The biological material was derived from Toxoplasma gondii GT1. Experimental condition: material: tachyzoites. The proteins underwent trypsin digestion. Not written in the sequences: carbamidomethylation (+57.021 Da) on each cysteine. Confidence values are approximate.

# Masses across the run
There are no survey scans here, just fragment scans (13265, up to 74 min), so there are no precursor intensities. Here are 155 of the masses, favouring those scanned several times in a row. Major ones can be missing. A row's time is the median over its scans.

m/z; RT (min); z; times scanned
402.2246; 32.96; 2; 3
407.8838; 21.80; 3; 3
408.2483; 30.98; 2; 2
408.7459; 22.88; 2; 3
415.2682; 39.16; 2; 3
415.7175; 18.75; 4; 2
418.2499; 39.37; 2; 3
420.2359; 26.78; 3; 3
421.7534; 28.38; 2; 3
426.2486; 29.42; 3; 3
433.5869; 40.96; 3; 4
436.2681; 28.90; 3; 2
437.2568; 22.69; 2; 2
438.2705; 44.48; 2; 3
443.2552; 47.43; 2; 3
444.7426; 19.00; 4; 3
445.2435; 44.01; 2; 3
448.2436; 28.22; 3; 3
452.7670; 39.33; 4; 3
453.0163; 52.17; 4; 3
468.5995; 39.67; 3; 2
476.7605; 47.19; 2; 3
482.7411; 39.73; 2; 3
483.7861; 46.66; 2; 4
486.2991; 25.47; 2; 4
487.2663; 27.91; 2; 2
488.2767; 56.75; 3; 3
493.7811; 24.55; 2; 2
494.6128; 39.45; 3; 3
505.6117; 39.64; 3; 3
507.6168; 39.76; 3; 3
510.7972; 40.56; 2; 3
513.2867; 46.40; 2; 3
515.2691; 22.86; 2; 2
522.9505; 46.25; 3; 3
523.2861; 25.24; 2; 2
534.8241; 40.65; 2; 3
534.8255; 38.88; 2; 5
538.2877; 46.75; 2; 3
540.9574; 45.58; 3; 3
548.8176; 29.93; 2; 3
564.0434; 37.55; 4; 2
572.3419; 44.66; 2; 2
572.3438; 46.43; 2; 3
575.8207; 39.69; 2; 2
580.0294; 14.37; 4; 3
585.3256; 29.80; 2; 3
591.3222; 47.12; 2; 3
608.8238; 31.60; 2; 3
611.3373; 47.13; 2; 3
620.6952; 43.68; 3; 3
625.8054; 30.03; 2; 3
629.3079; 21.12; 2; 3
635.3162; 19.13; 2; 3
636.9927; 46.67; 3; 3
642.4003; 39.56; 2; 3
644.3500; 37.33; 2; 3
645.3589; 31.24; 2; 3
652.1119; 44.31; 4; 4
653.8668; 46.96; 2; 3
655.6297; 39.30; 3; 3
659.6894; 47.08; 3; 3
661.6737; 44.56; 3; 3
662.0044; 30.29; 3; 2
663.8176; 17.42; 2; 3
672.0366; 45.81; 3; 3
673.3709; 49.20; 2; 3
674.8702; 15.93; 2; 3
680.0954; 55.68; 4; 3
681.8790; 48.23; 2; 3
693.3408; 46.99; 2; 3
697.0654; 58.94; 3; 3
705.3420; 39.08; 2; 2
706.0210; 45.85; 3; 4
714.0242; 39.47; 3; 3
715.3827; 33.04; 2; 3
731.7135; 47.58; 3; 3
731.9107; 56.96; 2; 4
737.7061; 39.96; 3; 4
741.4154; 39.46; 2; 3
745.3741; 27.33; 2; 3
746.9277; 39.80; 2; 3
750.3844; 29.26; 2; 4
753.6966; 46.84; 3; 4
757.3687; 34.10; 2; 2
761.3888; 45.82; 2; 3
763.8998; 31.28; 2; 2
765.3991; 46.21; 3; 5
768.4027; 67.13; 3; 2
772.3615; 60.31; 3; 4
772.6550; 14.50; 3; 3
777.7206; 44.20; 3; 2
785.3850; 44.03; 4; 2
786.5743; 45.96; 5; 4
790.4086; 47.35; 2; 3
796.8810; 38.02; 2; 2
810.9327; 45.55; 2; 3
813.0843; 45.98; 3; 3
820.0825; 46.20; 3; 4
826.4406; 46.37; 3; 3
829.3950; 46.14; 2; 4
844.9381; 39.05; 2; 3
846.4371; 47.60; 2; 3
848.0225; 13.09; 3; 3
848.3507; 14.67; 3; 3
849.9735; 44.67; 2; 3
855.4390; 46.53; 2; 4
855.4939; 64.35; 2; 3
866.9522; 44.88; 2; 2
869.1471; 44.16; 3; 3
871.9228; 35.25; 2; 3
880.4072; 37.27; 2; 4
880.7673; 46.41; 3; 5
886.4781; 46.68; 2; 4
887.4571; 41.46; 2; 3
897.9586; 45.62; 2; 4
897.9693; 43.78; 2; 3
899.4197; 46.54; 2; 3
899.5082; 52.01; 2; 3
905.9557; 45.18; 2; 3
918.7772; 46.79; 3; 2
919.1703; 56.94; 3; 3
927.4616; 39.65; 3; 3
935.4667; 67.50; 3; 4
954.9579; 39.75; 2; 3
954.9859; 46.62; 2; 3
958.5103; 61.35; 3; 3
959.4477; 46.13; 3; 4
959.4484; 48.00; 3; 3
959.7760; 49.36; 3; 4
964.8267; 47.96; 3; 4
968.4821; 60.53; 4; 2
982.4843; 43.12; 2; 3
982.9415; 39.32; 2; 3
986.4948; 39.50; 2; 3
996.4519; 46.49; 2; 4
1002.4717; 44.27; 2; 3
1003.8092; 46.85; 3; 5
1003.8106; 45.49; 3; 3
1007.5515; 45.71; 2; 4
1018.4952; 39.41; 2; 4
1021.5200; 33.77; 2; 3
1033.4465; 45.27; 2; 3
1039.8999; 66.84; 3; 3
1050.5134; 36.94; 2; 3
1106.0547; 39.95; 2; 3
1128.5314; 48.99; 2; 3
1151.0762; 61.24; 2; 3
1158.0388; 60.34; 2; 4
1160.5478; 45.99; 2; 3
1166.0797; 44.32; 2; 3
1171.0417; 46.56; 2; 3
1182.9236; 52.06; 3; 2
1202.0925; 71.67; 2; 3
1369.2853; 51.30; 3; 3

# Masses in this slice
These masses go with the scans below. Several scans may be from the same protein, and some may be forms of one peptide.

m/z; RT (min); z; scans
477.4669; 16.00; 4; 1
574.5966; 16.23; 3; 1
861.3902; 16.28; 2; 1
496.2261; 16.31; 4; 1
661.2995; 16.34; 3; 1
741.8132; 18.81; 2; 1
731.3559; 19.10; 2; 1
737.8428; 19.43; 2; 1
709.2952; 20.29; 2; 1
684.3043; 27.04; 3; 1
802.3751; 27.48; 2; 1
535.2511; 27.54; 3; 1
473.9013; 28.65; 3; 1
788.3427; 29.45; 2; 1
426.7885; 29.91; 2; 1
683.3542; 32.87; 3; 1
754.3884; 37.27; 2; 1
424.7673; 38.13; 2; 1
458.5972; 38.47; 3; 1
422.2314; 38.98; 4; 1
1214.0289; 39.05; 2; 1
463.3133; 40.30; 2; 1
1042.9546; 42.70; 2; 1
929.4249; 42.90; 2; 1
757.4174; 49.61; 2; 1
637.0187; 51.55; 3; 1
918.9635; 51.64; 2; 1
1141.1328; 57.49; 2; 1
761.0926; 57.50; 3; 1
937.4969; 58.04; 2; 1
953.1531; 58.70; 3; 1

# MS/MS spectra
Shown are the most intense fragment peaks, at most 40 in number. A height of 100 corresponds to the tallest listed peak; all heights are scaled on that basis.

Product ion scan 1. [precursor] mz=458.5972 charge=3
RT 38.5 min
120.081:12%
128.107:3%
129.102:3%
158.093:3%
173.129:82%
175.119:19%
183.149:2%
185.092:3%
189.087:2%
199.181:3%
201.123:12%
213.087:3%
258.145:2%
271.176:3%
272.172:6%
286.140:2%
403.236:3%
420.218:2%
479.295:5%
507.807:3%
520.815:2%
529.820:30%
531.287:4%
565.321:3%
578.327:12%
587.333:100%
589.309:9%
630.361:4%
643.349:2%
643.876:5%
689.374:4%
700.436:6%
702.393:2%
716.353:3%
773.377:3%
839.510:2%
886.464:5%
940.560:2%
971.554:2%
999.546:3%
Putative IDs:
1. SLDTTRLEGLLR [very high, 99%]
Protein: Nudix-type motif 9 isoform a family protein (TGGT1_247220, S7V1E9)
Interpreted peaks:
158.093  y1-NH3
173.129  a2
175.119  y1
201.123  b2
271.176  y2-NH3
479.295  y8++
520.815  y9-H2O++
529.820  y9++
578.327  y10-H2O++
587.333  y10++
643.876  y11++
700.436  y6
839.510  y7-NH3
940.560  y8-NH3

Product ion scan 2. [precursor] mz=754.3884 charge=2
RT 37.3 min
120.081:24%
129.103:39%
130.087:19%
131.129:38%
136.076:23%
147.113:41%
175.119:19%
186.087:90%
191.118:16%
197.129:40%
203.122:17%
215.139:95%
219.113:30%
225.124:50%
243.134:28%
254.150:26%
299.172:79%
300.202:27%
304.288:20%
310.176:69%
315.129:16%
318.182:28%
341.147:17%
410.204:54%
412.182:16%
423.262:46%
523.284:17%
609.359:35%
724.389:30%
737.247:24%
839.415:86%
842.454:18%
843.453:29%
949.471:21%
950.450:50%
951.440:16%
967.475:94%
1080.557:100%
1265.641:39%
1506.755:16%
Putative IDs:
1. ELGQLQDDSVLYK [very high, 99%]
Protein: Putative prefoldin subunit 6 (TGGT1_248370, A0A125YIJ0)
Interpreted peaks:
129.103  y1-H2O
130.087  y1-NH3
136.076  immonium Y
147.113  y1
186.087  int(GQ)
215.139  a2
225.124  b2-H2O
243.134  b2
299.172  int(LGQ)
310.176  y2
410.204  b4-H2O
423.262  y3
523.284  b5-H2O
609.359  y5
724.389  y6
839.415  y7
949.471  y8-H2O
950.450  y8-NH3
967.475  y8
1080.557  y9
1265.641  y11

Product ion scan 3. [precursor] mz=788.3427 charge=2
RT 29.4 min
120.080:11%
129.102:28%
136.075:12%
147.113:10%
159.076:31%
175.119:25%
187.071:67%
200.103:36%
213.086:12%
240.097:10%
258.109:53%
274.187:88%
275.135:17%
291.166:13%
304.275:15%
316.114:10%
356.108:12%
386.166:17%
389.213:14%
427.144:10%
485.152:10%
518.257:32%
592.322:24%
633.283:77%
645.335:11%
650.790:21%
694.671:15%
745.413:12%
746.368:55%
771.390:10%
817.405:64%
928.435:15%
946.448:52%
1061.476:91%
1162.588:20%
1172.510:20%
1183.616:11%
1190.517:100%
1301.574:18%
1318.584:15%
Putative IDs:
1. DAAQEDEAIDEDVR [very high, 99%]
Protein: Ubiquitin family protein (TGGT1_212820, S7W3R9)
Interpreted peaks:
159.076  a2
175.119  y1
187.071  b2
200.103  int(AQ)
240.097  b3-H2O
258.109  b3
274.187  y2
316.114  int(DEA)
386.166  b4
389.213  y3
518.257  y4
633.283  y5
650.790  y11-H2O++
746.368  y6
817.405  y7
928.435  y8-H2O
946.448  y8
1061.476  y9
1172.510  y10-H2O
1190.517  y10
1318.584  y11

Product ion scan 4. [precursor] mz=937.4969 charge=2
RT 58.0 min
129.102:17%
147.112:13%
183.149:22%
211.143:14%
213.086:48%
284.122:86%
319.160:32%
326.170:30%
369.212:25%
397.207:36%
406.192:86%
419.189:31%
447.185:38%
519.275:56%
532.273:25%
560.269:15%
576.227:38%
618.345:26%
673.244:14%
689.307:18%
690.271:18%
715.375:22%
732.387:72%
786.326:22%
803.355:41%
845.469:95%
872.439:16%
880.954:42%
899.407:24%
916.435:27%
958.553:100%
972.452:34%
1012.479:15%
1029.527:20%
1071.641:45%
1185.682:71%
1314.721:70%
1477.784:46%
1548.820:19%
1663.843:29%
Putative IDs:
1. IPDAYENLLLNVLSGDK [very high, 99%]
Protein: Glucose-6-phosphate 1-dehydrogenase (TGGT1_294200, A0A125YWK6)
Interpreted peaks:
129.102  y1-H2O
147.112  y1
183.149  a2
211.143  b2
213.086  int(PD)
284.122  int(PDA)
319.160  y3
326.170  b3
369.212  a4
397.207  b4
406.192  y4
447.185  int(PDAY)
519.275  y5
532.273  a5
560.269  b5
576.227  int(PDAYE)
618.345  y6
689.307  b6
690.271  int(PDAYEN)
732.387  y7
786.326  b7-NH3
803.355  b7
845.469  y8
872.439  y16-NH3++
880.954  y16++
899.407  b8-NH3
916.435  b8
958.553  y9
1029.527  b9
1071.641  y10
1185.682  y11
1314.721  y12
1477.784  y13
1548.820  y14
1663.843  y15

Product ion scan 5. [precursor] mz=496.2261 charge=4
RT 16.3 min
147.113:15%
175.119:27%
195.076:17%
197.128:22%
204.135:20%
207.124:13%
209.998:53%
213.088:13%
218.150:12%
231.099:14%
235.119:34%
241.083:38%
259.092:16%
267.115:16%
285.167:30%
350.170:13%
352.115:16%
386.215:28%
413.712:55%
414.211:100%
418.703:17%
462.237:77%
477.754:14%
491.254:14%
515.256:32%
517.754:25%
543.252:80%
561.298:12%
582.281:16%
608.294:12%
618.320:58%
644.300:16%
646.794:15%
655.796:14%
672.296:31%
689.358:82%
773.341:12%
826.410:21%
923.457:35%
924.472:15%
Putative IDs:
1. RAGEEEEEEPHAGGSIER [very high, 99%]
Protein: Ubiquitin family protein (TGGT1_212820, S7W3R9)
Interpreted peaks:
175.119  y1
207.124  int(PH-CO)
231.099  int(EE-CO)
235.119  int(PH)
241.083  int(EE-H2O)
259.092  int(EE)
285.167  b3
386.215  a4
413.712  y8++
414.211  b4
462.237  y9++
515.256  a5
517.754  y10-H2O++
543.252  b5
561.298  y5
582.281  y11-H2O++
618.320  y6
644.300  a6
646.794  y12-H2O++
655.796  y12++
672.296  b6
689.358  y7
826.410  y8

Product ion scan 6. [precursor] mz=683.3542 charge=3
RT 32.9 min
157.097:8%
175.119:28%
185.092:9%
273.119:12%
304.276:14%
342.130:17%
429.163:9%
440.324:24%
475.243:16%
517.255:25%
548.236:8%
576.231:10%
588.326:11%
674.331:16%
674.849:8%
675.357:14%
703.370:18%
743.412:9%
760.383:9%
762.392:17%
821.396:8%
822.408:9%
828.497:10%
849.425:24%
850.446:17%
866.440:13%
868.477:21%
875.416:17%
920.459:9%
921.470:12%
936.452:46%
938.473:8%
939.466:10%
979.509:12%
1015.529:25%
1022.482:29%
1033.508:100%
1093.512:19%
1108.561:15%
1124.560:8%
Putative IDs:
1. KLVVPEDSFPSSSSLYHR [very high, 99%]
Protein: Nudix-type motif 9 isoform a family protein (TGGT1_247220, S7V1E9)
Interpreted peaks:
157.097  int(PS-CO)
175.119  y1
185.092  int(PS)
342.130  int(PED)
429.163  int(PEDS)
440.324  b4
475.243  y3
517.255  y9++
576.231  int(PEDSF)
588.326  y4
675.357  y5
762.392  y6
849.425  y7
868.477  b8
936.452  y8
1033.508  y9

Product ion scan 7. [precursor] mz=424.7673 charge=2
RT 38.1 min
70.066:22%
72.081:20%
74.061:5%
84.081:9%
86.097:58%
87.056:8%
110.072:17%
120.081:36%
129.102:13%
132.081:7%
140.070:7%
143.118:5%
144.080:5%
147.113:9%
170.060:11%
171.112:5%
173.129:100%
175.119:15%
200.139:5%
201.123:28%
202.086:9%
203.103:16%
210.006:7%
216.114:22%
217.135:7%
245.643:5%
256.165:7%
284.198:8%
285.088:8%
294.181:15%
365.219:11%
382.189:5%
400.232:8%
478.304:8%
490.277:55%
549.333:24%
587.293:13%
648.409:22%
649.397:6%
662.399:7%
Putative IDs:
1. SLVALAFK [very high, 99%]
Protein: Elongation factor G, mitochondrial (TGGT1_260170, S7WEH9)
Interpreted peaks:
72.081  immonium V
84.081  immonium K-NH3
86.097  immonium L/I
120.081  immonium F
129.102  y1-H2O
143.118  int(VA-CO)
147.113  y1
171.112  int(VA)
173.129  a2
201.123  b2
256.165  int(ALA)
284.198  int(LVA)
294.181  y2
365.219  y3
478.304  y4
648.409  y6

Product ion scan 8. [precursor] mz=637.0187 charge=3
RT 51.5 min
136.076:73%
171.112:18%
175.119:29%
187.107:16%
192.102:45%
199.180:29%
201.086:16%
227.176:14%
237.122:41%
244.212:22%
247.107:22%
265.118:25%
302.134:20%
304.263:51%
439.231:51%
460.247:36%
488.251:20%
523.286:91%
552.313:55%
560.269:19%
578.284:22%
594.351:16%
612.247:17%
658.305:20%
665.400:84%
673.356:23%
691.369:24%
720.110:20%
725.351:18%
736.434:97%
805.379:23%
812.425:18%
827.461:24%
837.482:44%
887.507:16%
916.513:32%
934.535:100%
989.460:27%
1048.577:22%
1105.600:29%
Putative IDs:
1. YTEALLIGNPTALLYTR [very high, 99%]
Protein: Hsp70 interacting protein HIP (TGGT1_232660, S7WBV4)
Interpreted peaks:
136.076  immonium Y
171.112  int(IG)
175.119  y1
199.180  int(LL-CO)
201.086  int(EA)
227.176  int(LL)
237.122  a2
247.107  b2-H2O
265.118  b2
302.134  int(TEA)
439.231  y3
552.313  y4
560.269  b5-H2O
578.284  b5
665.400  y5
673.356  b6-H2O
691.369  b6
736.434  y6
837.482  y7
934.535  y8
1048.577  y9
1105.600  y10

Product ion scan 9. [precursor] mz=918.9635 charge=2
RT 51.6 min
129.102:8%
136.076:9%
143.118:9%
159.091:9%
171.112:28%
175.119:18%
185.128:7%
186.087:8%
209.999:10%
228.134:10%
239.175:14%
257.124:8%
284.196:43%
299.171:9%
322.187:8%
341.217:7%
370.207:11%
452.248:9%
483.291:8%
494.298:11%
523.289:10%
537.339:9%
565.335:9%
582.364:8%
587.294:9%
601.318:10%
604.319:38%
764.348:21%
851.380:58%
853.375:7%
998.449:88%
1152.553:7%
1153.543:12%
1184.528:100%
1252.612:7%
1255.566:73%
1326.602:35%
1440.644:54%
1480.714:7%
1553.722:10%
Putative IDs:
1. VALLNAAWFSCPNAFR [very high, 99%]
Protein: Nudix-type motif 9 isoform a family protein (TGGT1_247220, S7V1E9)
Interpreted peaks:
143.118  a2
159.091  immonium W
171.112  b2
175.119  y1
185.128  int(AL)
186.087  int(NA)
228.134  int(LN)
257.124  int(NAA)
284.196  b3
299.171  int(LNA)
322.187  y2
341.217  int(LLN)
370.207  int(LNAA)
494.298  b5-NH3
565.335  b6-NH3
582.364  b6
587.294  y5-NH3
604.319  y5
764.348  y6
851.380  y7
998.449  y8
1184.528  y9
1255.566  y10
1326.602  y11
1440.644  y12
1553.722  y13

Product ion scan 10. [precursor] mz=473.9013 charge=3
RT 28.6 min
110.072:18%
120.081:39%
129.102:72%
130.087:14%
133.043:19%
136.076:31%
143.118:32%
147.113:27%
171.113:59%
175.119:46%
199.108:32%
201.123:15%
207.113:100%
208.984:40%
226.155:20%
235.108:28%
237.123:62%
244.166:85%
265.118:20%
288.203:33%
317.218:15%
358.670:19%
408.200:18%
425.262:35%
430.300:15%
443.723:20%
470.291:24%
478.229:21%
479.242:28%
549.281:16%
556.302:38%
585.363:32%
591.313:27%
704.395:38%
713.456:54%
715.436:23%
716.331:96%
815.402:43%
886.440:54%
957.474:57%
Putative IDs:
1. TPTYAAVCMHIR [very high, 99%]
Protein: Glucose-6-phosphate 1-dehydrogenase (TGGT1_294200, A0A125YWK6)
Interpreted peaks:
110.072  immonium H
133.043  immonium C(cam)
136.076  immonium Y
171.113  a2
175.119  y1
199.108  b2
237.123  int(TY-CO)
265.118  int(TY)
288.203  y2
358.670  y5++
408.200  y6++
425.262  y3
443.723  y7++
479.242  y8++
556.302  y4
716.331  y5
815.402  y6
886.440  y7
957.474  y8
Further peaks fit a co-eluting peptide: SFKDILPK (2+, m/z 474.28): y1 147.113, b2 235.108, y2 244.166, b4 478.229, y5 585.363, b5 591.313, b6 704.395, y6 713.456

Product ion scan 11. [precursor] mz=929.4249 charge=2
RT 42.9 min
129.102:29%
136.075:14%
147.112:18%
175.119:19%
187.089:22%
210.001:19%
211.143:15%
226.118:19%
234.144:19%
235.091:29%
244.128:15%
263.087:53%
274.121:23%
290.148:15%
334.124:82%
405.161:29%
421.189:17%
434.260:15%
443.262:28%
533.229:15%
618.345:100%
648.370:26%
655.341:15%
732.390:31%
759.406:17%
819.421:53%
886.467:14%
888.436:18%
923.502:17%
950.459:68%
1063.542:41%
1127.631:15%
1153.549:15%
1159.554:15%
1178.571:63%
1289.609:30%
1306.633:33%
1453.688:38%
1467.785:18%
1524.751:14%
Putative IDs:
1. MMAAFQDIMSNPSSISK [high, 90%]
Protein: Hsp70 interacting protein HIP (TGGT1_232660, S7WBV4)
Interpreted peaks:
129.102  y1-H2O
147.112  y1
234.144  y2
235.091  a2
263.087  b2
274.121  int(MAA)
290.148  int(AAF)
334.124  b3
405.161  b4
421.189  int(MAAF)
434.260  y4
618.345  y6
732.390  y7
819.421  y8
950.459  y9
1063.542  y10
1178.571  y11
1289.609  y12-NH3
1306.633  y12
1453.688  y13

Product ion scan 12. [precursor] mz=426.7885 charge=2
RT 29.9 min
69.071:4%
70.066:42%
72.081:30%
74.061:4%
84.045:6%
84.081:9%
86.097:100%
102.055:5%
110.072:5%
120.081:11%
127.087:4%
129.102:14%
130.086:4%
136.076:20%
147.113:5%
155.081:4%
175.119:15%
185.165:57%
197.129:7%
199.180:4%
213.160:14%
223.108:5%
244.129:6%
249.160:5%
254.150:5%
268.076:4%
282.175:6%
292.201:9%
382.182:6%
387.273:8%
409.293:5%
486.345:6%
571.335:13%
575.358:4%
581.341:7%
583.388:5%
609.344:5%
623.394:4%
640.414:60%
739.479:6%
Putative IDs:
1. IVGPVLVR [very high, 99%]
Protein: Putative prefoldin subunit 6 (TGGT1_248370, A0A125YIJ0)
Interpreted peaks:
70.066  immonium P
72.081  immonium V
86.097  immonium L/I
127.087  int(GP-CO)
155.081  int(GP)
175.119  y1
185.165  a2
197.129  int(PV)
213.160  b2
254.150  int(VGP)
292.201  y5++
387.273  y3
486.345  y4
583.388  y5
623.394  y6-NH3
640.414  y6
739.479  y7

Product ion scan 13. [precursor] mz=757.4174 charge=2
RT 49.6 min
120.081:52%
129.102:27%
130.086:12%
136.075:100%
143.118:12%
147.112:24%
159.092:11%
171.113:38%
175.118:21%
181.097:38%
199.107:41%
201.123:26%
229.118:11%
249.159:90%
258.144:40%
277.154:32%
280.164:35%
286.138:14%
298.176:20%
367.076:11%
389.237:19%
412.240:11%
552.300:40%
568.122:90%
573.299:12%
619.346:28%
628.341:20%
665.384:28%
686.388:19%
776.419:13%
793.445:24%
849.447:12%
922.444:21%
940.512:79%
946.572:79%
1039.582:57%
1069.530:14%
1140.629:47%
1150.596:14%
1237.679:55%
Putative IDs:
1. IYPTVFQLYLEK [very high, 99%]
Protein: Glucose-6-phosphate 1-dehydrogenase (TGGT1_294200, A0A125YWK6)
Interpreted peaks:
120.081  immonium F
129.102  y1-H2O
130.086  y1-NH3
136.075  immonium Y
147.112  y1
171.113  int(PT-CO)
181.097  int(PT-H2O)
199.107  int(PT)
201.123  int(TV)
249.159  a2
258.144  y2-H2O
277.154  b2
280.164  int(PTV-H2O)
298.176  int(PTV)
389.237  y3
552.300  y4
573.299  int(PTVFQ)
619.346  y10++
665.384  y5
686.388  int(PTVFQL)
776.419  y6-NH3
793.445  y6
849.447  b7
940.512  y7
1039.582  y8
1140.629  y9
1237.679  y10

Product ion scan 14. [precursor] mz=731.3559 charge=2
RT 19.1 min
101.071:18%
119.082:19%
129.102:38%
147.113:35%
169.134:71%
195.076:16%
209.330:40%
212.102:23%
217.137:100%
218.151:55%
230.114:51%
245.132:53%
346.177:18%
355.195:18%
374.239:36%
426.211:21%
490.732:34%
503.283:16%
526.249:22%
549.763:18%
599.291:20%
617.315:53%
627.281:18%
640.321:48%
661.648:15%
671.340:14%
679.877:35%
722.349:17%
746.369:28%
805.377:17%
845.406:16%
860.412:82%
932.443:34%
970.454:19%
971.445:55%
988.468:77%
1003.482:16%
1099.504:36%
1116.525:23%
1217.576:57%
Putative IDs:
1. LMTQQNENEGVAK [very high, 99%]
Protein: Putative prefoldin subunit 6 (TGGT1_248370, A0A125YIJ0)
Interpreted peaks:
101.071  immonium Q
129.102  y1-H2O
147.113  y1
212.102  int(TQ-H2O)
217.137  a2
218.151  y2
230.114  int(TQ)
245.132  b2
346.177  b3
374.239  y4
503.283  y5
549.763  y10-H2O++
722.349  p-H2O++
746.369  y7
860.412  y8
970.454  y9-H2O
971.445  y9-NH3
988.468  y9
1099.504  y10-NH3
1116.525  y10
1217.576  y11

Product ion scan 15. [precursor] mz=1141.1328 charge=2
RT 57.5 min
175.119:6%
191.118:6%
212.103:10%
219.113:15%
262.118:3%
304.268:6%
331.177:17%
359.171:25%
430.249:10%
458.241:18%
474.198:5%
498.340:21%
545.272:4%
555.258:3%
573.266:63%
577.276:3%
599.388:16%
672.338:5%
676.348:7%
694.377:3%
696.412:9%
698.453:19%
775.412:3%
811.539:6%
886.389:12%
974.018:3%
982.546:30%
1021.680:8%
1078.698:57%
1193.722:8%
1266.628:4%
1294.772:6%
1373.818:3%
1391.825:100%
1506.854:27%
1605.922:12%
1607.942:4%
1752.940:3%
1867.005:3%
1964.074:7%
Putative IDs:
1. FAVPGGFVDPTDGPLIVTPILR [very high, 99%]
Protein: Nudix-type motif 9 isoform a family protein (TGGT1_247220, S7V1E9)
Interpreted peaks:
175.119  y1
191.118  a2
212.103  int(PGG)
219.113  b2
262.118  int(GGF)
359.171  int(PGGF)
458.241  int(PGGFV)
498.340  y4
573.266  int(PGGFVD)
599.388  y5
676.348  b7
696.412  y13++
698.453  y6
775.412  b8
811.539  y7
982.546  y19++
1021.680  y9
1078.698  y10
1193.722  y11
1294.772  y12
1373.818  y13-H2O
1391.825  y13
1506.854  y14
1605.922  y15
1964.074  y19

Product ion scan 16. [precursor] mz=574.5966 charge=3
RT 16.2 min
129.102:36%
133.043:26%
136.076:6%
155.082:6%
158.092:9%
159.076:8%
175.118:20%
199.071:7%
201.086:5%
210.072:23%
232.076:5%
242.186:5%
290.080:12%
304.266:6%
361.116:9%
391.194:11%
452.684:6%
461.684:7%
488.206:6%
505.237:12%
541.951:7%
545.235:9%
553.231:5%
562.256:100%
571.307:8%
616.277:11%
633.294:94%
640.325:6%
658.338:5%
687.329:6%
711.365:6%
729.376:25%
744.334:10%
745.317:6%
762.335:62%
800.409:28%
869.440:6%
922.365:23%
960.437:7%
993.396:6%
Putative IDs:
1. LKEEASAACEAGNSER [very high, 98%]
Protein: Hsp70 interacting protein HIP (TGGT1_232660, S7WBV4)
Interpreted peaks:
133.043  immonium C(cam)
158.092  y1-NH3
159.076  int(AS)
175.118  y1
201.086  int(EA)
232.076  int(AC)
242.186  b2
290.080  int(CE)
361.116  int(ACE)
391.194  y3
452.684  y8-H2O++
461.684  y8++
488.206  y4-NH3
505.237  y4
545.235  y5-NH3
562.256  y5
571.307  b5
633.294  y6
640.325  b6-H2O
658.338  b6
711.365  b7-H2O
729.376  b7
762.335  y7
800.409  b8
922.365  y8
960.437  b9
993.396  y9

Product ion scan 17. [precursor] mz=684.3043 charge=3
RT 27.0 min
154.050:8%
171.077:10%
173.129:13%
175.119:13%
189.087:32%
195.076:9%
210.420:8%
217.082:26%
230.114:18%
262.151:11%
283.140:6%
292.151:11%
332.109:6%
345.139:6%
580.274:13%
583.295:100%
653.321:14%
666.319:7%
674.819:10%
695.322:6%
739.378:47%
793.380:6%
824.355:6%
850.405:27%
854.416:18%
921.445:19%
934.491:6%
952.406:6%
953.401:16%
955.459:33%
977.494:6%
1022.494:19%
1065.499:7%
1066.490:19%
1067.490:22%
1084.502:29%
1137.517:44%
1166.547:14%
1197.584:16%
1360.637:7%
Putative IDs:
1. SEDGSAGSYLETDGVPSHSR [very high, 99%]
Protein: Glucose-6-phosphate 1-dehydrogenase (TGGT1_294200, A0A125YWK6)
Interpreted peaks:
175.119  y1
189.087  a2
217.082  b2
262.151  y2
292.151  y5++
332.109  b3
583.295  y5
739.378  y7
854.416  y8
955.459  y9
1066.490  y10-H2O
1067.490  y10-H2O isotope
1084.502  y10
1197.584  y11
1360.637  y12

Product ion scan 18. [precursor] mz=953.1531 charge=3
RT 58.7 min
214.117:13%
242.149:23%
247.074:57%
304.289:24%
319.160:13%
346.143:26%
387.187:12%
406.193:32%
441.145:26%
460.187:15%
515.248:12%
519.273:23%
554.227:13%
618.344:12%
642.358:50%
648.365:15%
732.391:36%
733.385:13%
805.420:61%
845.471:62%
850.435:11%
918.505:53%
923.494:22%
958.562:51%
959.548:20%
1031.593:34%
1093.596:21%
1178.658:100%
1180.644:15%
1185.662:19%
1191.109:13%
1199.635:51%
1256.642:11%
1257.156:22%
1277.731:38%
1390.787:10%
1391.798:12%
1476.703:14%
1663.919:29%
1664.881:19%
Relative to scan 4, this peptide measures about 983.46 Da heavier. Recurring here: that scan's y3, y4, y5, y6, y7, y8 and y9.
Putative IDs:
1. MDVNPDGVRIPDAYENLLLNVLSGDK [high, 90%]
Protein: Glucose-6-phosphate 1-dehydrogenase (TGGT1_294200, A0A125YWK6)
Interpreted peaks:
214.117  int(VN)
247.074  b2
319.160  y3
346.143  b3
406.193  y4
460.187  b4
519.273  y5
618.344  y6
732.391  y7
845.471  y8
958.562  y9
1093.596  y20++
1191.109  y22-NH3++
1199.635  y22++
1256.642  y23++
Further peaks fit a co-eluting peptide: IQSADLVFLLYPIAEGR (2+, m/z 953.03): b2 242.149, b5 515.248, y6 642.358, y7 805.420, y8 918.505, y9 1031.593, y10 1178.658, y11 1277.731

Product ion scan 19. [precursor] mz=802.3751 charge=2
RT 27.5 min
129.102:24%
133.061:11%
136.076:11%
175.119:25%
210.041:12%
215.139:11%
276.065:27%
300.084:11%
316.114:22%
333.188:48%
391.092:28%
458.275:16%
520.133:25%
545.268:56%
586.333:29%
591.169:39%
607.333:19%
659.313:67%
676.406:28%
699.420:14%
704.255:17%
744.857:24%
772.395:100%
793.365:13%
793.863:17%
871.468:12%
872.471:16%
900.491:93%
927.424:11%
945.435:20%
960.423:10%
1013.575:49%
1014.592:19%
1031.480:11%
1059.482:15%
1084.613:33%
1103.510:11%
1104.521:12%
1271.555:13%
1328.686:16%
Putative IDs:
1. DCDEALKLNPDSAR [very high, 99%]
Protein: Hsp70 interacting protein HIP (TGGT1_232660, S7WBV4)
Interpreted peaks:
175.119  y1
276.065  b2
316.114  int(DEA)
333.188  y3
391.092  b3
520.133  b4
545.268  y5
591.169  b5
607.333  y11++
659.313  y6
704.255  b6
744.857  y13++
772.395  y7
793.365  p-H2O++
793.863  p-NH3++
900.491  y8
927.424  b8-H2O
945.435  b8
1013.575  y9
1031.480  a9
1059.482  b9
1084.613  y10
1271.555  b11
1328.686  y12
Further peaks fit a co-eluting peptide: RHASFSCYDGASGTSPSTTSGGSAGDLGAPVSR (4+, m/z 800.86): y4 458.275, y6 586.333, y7 699.420, y9 871.468

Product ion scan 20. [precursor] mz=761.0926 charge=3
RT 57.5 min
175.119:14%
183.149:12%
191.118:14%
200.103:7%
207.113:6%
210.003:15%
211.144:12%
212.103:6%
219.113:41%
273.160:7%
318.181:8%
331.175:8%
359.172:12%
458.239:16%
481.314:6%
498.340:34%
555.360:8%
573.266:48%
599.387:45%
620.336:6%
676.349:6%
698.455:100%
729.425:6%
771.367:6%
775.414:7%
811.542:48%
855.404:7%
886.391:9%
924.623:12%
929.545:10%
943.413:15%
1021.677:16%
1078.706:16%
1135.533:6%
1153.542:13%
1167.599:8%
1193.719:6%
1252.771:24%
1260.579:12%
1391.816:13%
Same neutral mass as scan 15, at another charge and at about the same time. Recurring here: that scan's y4, y5, y6, y7, y9, y10, y11 and y13.
Putative IDs:
1. FAVPGGFVDPTDGPLIVTPILR [very high, 99%]
Protein: Nudix-type motif 9 isoform a family protein (TGGT1_247220, S7V1E9)
Interpreted peaks:
175.119  y1
183.149  int(PL-CO)
191.118  a2
211.144  int(PL)
212.103  int(PGG)
219.113  b2
318.181  b3
359.172  int(PGGF)
458.239  int(PGGFV)
481.314  y4-NH3
498.340  y4
573.266  int(PGGFVD)
599.387  y5
676.349  b7
698.455  y6
775.414  b8
811.542  y7
924.623  y8
1021.677  y9
1078.706  y10
1193.719  y11
1260.579  b13
1391.816  y13

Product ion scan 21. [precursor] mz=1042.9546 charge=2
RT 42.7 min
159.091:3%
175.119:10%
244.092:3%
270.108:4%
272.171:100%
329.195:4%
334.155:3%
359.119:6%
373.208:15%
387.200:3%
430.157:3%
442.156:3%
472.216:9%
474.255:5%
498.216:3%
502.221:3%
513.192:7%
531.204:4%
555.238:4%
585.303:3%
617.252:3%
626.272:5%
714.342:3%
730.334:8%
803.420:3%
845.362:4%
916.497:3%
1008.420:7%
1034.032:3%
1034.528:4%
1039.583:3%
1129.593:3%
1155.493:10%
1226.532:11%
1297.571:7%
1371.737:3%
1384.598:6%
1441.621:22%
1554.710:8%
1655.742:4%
Putative IDs:
1. AGDDATLGSAAFYDIDDDPR [very high, 99%]
Protein: Nudix-type motif 9 isoform a family protein (TGGT1_247220, S7V1E9)
Interpreted peaks:
175.119  y1
244.092  b3
272.171  y2
359.119  b4
387.200  y3
430.157  b5
502.221  y4
513.192  b6-H2O
531.204  b6
617.252  y5
626.272  b7-H2O
730.334  y6
845.362  y7
1008.420  y8
1155.493  y9
1226.532  y10
1297.571  y11
1384.598  y12
1441.621  y13
1554.710  y14
1655.742  y15

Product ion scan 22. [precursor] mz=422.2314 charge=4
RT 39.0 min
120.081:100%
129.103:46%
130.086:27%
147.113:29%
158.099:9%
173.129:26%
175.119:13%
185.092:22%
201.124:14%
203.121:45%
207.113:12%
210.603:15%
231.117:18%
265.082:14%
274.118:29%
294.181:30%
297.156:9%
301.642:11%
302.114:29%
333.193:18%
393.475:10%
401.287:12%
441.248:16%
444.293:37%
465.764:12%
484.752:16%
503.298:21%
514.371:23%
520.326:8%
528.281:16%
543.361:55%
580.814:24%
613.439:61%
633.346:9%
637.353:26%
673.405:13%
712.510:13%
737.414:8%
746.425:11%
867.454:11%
Putative IDs:
1. DPSILHRPELSFFK [very high, 99%]
Protein: Hsp70 interacting protein HIP (TGGT1_232660, S7WBV4)
Interpreted peaks:
120.081  immonium F
129.103  y1-H2O
130.086  y1-NH3
147.113  y1
185.092  a2
294.181  y2
393.475  y13++++
441.248  y3
528.281  y4
580.814  y9++
637.353  y10++
737.414  y12++
867.454  y7

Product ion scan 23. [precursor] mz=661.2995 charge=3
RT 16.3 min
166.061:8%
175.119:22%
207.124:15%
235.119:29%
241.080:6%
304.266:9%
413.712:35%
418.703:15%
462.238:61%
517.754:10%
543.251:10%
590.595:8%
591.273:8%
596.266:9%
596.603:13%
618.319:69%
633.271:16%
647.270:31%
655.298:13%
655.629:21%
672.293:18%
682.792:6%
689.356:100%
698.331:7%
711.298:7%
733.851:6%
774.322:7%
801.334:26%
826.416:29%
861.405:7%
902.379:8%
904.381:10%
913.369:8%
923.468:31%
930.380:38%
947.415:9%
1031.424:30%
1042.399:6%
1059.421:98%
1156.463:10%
The same neutral mass as scan 5, in a different charge state and at about the same time. Shared peaks include that scan's b5, b6, y1, y6, y7, y8, y8++ and y9++.
Putative IDs:
1. RAGEEEEEEPHAGGSIER [very high, 99%]
Protein: Ubiquitin family protein (TGGT1_212820, S7W3R9)
Interpreted peaks:
175.119  y1
207.124  int(PH-CO)
235.119  int(PH)
413.712  y8++
462.238  y9++
517.754  y10-H2O++
543.251  b5
618.319  y6
647.270  b11++
655.298  p-H2O+++
655.629  p-NH3+++
672.293  b6
682.792  b12++
689.356  y7
711.298  b13++
774.322  b15-H2O++
801.334  b7
826.416  y8
902.379  a8
904.381  b17++
923.468  y9
930.380  b8
1031.424  a9
1042.399  b9-NH3
1059.421  b9
1156.463  b10

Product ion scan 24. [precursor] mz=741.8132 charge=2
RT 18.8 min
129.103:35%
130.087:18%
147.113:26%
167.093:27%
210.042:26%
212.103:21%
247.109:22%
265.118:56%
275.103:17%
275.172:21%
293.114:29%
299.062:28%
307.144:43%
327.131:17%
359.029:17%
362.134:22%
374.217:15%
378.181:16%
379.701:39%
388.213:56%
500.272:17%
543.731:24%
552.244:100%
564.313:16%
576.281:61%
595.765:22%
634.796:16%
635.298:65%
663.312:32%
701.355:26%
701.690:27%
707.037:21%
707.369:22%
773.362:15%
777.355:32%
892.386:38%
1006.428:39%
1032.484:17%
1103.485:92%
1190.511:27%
Putative IDs:
1. EYSPNDNSPTACK [very high, 99%]
Protein: CHORD protein (TGGT1_320040, A0A125YV27)
Interpreted peaks:
129.103  y1-H2O
130.087  y1-NH3
147.113  y1
212.103  int(PN)
265.118  a2
275.103  b2-H2O
293.114  b2
307.144  y2
327.131  int(PND)
362.134  b3-H2O
378.181  y3
543.731  y10-NH3++
552.244  y10++
576.281  y5
595.765  y11++
663.312  y6
777.355  y7
892.386  y8
1006.428  y9
1103.485  y10
1190.511  y11

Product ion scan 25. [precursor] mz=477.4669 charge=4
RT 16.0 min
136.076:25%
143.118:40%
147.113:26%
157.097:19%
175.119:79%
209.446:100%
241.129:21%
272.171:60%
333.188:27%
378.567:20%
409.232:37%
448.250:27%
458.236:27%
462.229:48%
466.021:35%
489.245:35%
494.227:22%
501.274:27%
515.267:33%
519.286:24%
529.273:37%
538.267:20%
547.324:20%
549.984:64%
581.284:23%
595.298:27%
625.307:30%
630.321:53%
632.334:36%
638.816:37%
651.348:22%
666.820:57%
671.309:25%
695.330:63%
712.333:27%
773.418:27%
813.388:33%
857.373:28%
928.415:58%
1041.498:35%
Putative IDs:
1. VGSNCGPGHLDTSSEHPR [very high, 99%]
Protein: tRNA-dihydrouridine(47) synthase [NAD(P)(+)] (TGGT1_228080, S7W5V4)
Interpreted peaks:
157.097  b2
175.119  y1
272.171  y2
409.232  y3
625.307  y5
666.820  y12++
695.330  y13++
712.333  y6
813.388  y7
928.415  y8
1041.498  y9

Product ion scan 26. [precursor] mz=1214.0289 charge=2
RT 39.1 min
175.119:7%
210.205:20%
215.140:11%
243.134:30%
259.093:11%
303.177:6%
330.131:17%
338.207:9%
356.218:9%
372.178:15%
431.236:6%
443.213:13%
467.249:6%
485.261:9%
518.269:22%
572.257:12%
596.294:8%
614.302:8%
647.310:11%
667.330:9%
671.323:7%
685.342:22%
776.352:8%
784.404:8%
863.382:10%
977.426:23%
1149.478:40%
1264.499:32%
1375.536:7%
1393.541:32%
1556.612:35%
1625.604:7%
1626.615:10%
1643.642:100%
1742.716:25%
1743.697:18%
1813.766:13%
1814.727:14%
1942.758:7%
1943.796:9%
Putative IDs:
1. ELLEEAVSYEDGDNSEESQQR [very high, 99%]
Protein: Nudix-type motif 9 isoform a family protein (TGGT1_247220, S7V1E9)
Interpreted peaks:
175.119  y1
215.140  a2
243.134  b2
259.093  int(EE)
303.177  y2
330.131  int(EEA)
338.207  b3-H2O
356.218  b3
372.178  int(LEE)
431.236  y3
443.213  int(LEEA)
467.249  b4-H2O
485.261  b4
518.269  y4
596.294  b5-H2O
614.302  b5
647.310  y5
667.330  b6-H2O
685.342  b6
776.352  y6
784.404  b7
863.382  y7
977.426  y8
1149.478  y10
1264.499  y11
1375.536  y12-H2O
1393.541  y12
1556.612  y13
1626.615  y14-NH3
1643.642  y14
1742.716  y15
1813.766  y16

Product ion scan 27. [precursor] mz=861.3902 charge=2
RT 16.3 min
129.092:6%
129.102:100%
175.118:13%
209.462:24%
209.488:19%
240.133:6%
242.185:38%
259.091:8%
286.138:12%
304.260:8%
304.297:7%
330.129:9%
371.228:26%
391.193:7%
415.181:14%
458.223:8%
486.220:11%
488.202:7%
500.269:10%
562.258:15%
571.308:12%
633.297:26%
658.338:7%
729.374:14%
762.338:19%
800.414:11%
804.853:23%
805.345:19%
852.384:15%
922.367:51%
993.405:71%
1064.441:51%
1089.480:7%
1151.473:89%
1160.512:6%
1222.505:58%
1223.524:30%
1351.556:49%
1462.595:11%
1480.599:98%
Same neutral mass as scan 16, at another charge and at about the same time. Shared peaks include scan 16's b8, y1, y3, y5, y6, y7, y8 and y9.
Putative IDs:
1. LKEEASAACEAGNSER [very high, 99%]
Protein: Hsp70 interacting protein HIP (TGGT1_232660, S7WBV4)
Interpreted peaks:
175.118  y1
242.185  b2
259.091  int(EE)
330.129  int(EEA)
371.228  b3
391.193  y3
458.223  int(KEEA)
488.202  y4-NH3
500.269  b4
562.258  y5
571.308  b5
633.297  y6
658.338  b6
729.374  b7
762.338  y7
800.414  b8
804.853  y15++
852.384  p-H2O++
922.367  y8
993.405  y9
1064.441  y10
1089.480  b10
1151.473  y11
1160.512  b11
1222.505  y12
1351.556  y13
1462.595  y14-H2O
1480.599  y14

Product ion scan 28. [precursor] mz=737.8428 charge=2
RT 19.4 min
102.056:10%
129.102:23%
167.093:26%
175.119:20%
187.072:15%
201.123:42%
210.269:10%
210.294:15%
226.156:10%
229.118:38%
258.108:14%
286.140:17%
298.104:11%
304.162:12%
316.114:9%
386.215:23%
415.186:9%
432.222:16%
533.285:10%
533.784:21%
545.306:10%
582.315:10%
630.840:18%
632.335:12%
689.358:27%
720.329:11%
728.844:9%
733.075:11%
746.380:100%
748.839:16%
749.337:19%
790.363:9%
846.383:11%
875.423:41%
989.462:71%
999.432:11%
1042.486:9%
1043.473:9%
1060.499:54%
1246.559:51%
Putative IDs:
1. VEGEANEGGSLQER [very high, 99%]
Protein: tRNA-dihydrouridine(47) synthase [NAD(P)(+)] (TGGT1_228080, S7W5V4)
Interpreted peaks:
102.056  immonium E
175.119  y1
187.072  int(EG)
201.123  a2
229.118  b2
258.108  int(QE)
286.140  b3
298.104  int(EGE-H2O)
304.162  y2
316.114  int(EGE)
415.186  b4
432.222  y3
545.306  y4
632.335  y5
689.358  y6
728.844  p-H2O++
746.380  y7
875.423  y8
989.462  y9
1042.486  y10-H2O
1043.473  b11
1060.499  y10
1246.559  y12

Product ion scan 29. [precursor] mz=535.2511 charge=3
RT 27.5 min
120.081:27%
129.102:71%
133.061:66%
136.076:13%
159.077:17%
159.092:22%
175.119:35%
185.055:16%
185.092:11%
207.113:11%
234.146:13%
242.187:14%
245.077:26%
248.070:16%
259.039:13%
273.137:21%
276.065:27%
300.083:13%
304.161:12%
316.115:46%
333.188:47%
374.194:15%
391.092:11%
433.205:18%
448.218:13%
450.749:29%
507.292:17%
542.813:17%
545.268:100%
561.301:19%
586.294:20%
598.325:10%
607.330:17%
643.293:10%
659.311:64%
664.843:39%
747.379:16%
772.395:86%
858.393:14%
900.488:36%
Same neutral mass as scan 19, in a different charge state and at about the same time. The peaks in common include that scan's b3, y1, y3, y5, y6, y7, y8 and y11++.
Putative IDs:
1. DCDEALKLNPDSAR [very high, 99%]
Protein: Hsp70 interacting protein HIP (TGGT1_232660, S7WBV4)
Interpreted peaks:
159.077  int(SA)
175.119  y1
242.187  int(LK)
245.077  int(DE)
248.070  a2
273.137  y5++
276.065  b2
316.115  int(DEA)
333.188  y3
391.092  b3
448.218  y4
450.749  y8++
507.292  y9++
542.813  y10++
545.268  y5
598.325  y11-H2O++
607.330  y11++
659.311  y6
664.843  y12++
772.395  y7
900.488  y8

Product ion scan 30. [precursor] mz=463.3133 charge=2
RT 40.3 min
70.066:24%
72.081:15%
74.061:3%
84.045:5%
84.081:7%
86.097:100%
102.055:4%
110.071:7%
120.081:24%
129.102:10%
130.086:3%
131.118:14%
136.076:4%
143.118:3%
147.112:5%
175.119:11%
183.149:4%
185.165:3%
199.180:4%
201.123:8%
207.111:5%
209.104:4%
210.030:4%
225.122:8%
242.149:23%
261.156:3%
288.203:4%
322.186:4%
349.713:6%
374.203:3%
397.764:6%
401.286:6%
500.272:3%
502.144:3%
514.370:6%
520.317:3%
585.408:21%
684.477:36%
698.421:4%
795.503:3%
Putative IDs:
1. LQVALILR [very high, 99%]
Protein: Nudix-type motif 9 isoform a family protein (TGGT1_247220, S7V1E9)
Interpreted peaks:
72.081  immonium V
84.045  immonium Q-NH3
86.097  immonium L/I
175.119  y1
225.122  b2-NH3
242.149  b2
288.203  y2
401.286  y3
514.370  y4
585.408  y5
684.477  y6
795.503  y7-NH3

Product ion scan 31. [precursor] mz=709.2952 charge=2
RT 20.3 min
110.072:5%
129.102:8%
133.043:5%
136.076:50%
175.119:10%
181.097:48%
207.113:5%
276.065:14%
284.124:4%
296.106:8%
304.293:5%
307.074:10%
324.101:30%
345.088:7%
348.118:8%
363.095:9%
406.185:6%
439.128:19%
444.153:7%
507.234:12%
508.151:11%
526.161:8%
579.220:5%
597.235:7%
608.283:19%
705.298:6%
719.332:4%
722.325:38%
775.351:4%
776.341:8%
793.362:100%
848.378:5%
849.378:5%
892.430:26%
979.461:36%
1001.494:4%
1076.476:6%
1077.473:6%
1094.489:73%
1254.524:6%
Putative IDs:
1. YCDSVANTTCAR [very high, 99%]
Protein: Uncharacterized protein (TGGT1_217900, S7V1B7)
Interpreted peaks:
133.043  immonium C(cam)
136.076  immonium Y
175.119  y1
276.065  int(CD)
296.106  a2
324.101  b2
345.088  int(CDS-H2O)
363.095  int(CDS)
406.185  y3
439.128  b3
507.234  y4
508.151  b4-H2O
526.161  b4
608.283  y5
705.298  y6-NH3
722.325  y6
775.351  y7-H2O
776.341  y7-NH3
793.362  y7
892.430  y8
979.461  y9
1076.476  y10-H2O
1077.473  y10-H2O isotope
1094.489  y10
1254.524  y11

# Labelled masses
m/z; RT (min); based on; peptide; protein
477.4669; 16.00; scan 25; VGSNCGPGHLDTSSEHPR; tRNA-dihydrouridine(47) synthase [NAD(P)(+)] (S7W5V4)
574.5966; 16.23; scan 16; LKEEASAACEAGNSER; Hsp70 interacting protein HIP (S7WBV4)
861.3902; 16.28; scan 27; LKEEASAACEAGNSER; Hsp70 interacting protein HIP (S7WBV4)
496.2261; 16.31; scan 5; RAGEEEEEEPHAGGSIER; Ubiquitin family protein (S7W3R9)
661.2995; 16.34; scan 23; RAGEEEEEEPHAGGSIER; Ubiquitin family protein (S7W3R9)
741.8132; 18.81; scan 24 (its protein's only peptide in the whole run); EYSPNDNSPTACK; CHORD protein (A0A125YV27) (rests on one peptide)
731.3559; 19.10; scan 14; LMTQQNENEGVAK; Putative prefoldin subunit 6 (A0A125YIJ0)
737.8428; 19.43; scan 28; VEGEANEGGSLQER; tRNA-dihydrouridine(47) synthase [NAD(P)(+)] (S7W5V4)
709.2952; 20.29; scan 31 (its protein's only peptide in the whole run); YCDSVANTTCAR; Uncharacterized protein (S7V1B7) (rests on one peptide)
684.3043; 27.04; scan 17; SEDGSAGSYLETDGVPSHSR; Glucose-6-phosphate 1-dehydrogenase (A0A125YWK6)
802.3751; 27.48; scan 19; DCDEALKLNPDSAR; Hsp70 interacting protein HIP (S7WBV4)
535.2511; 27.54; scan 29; DCDEALKLNPDSAR; Hsp70 interacting protein HIP (S7WBV4)
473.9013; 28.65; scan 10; TPTYAAVCMHIR; Glucose-6-phosphate 1-dehydrogenase (A0A125YWK6)
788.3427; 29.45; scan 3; DAAQEDEAIDEDVR; Ubiquitin family protein (S7W3R9)
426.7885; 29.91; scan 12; IVGPVLVR; Putative prefoldin subunit 6 (A0A125YIJ0)
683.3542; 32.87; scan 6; KLVVPEDSFPSSSSLYHR; Nudix-type motif 9 isoform a family protein (S7V1E9)
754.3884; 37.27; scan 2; ELGQLQDDSVLYK; Putative prefoldin subunit 6 (A0A125YIJ0)
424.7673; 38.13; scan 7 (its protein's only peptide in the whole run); SLVALAFK; Elongation factor G, mitochondrial (S7WEH9) (rests on one peptide)
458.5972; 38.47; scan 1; SLDTTRLEGLLR; Nudix-type motif 9 isoform a family protein (S7V1E9)
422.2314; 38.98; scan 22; DPSILHRPELSFFK; Hsp70 interacting protein HIP (S7WBV4)
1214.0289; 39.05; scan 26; ELLEEAVSYEDGDNSEESQQR; Nudix-type motif 9 isoform a family protein (S7V1E9)
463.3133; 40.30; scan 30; LQVALILR; Nudix-type motif 9 isoform a family protein (S7V1E9)
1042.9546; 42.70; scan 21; AGDDATLGSAAFYDIDDDPR; Nudix-type motif 9 isoform a family protein (S7V1E9)
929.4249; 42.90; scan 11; MMAAFQDIMSNPSSISK; Hsp70 interacting protein HIP (S7WBV4)
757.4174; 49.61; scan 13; IYPTVFQLYLEK; Glucose-6-phosphate 1-dehydrogenase (A0A125YWK6)
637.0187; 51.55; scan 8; YTEALLIGNPTALLYTR; Hsp70 interacting protein HIP (S7WBV4)
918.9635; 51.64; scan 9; VALLNAAWFSCPNAFR; Nudix-type motif 9 isoform a family protein (S7V1E9)
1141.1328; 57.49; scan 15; FAVPGGFVDPTDGPLIVTPILR; Nudix-type motif 9 isoform a family protein (S7V1E9)
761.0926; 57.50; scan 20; FAVPGGFVDPTDGPLIVTPILR; Nudix-type motif 9 isoform a family protein (S7V1E9)
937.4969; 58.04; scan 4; IPDAYENLLLNVLSGDK; Glucose-6-phosphate 1-dehydrogenase (A0A125YWK6)
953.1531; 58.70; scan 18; MDVNPDGVRIPDAYENLLLNVLSGDK; Glucose-6-phosphate 1-dehydrogenase (A0A125YWK6)

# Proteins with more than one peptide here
- Scans 1, 6, 9, 15, 20, 21, 26 and 30: 7 peptides of Nudix-type motif 9 isoform a family protein (TGGT1_247220, S7V1E9). These scans cover residues 102-119, 139-150, 223-238, 353-360, 367-409 and 484-503 of its 546 residues.
- Scans 2, 12 and 14: 3 peptides of Putative prefoldin subunit 6 (TGGT1_248370, A0A125YIJ0). These scans cover residues 30-63 of its 123 residues.
- Scans 3, 5 and 23: 2 peptides of Ubiquitin family protein (TGGT1_212820, S7W3R9). These scans cover residues 354-371 and 1015-1028 of its 1158 residues.
- Scans 4, 10, 13, 17 and 18: 5 peptides of Glucose-6-phosphate 1-dehydrogenase (TGGT1_294200, A0A125YWK6). These scans cover residues 72-83, 346-377 and 455-480 of its 560 residues.
- Scans 8, 11, 16, 19, 22, 27 and 29: 5 peptides of Hsp70 interacting protein HIP (TGGT1_232660, S7WBV4). These scans cover residues 22-35, 121-136, 141-157, 174-187 and 376-392 of its 425 residues.
- Scans 25 and 28: 2 peptides of tRNA-dihydrouridine(47) synthase [NAD(P)(+)] (TGGT1_228080, S7W5V4). These scans cover residues 296-309 and 710-727 of its 1220 residues.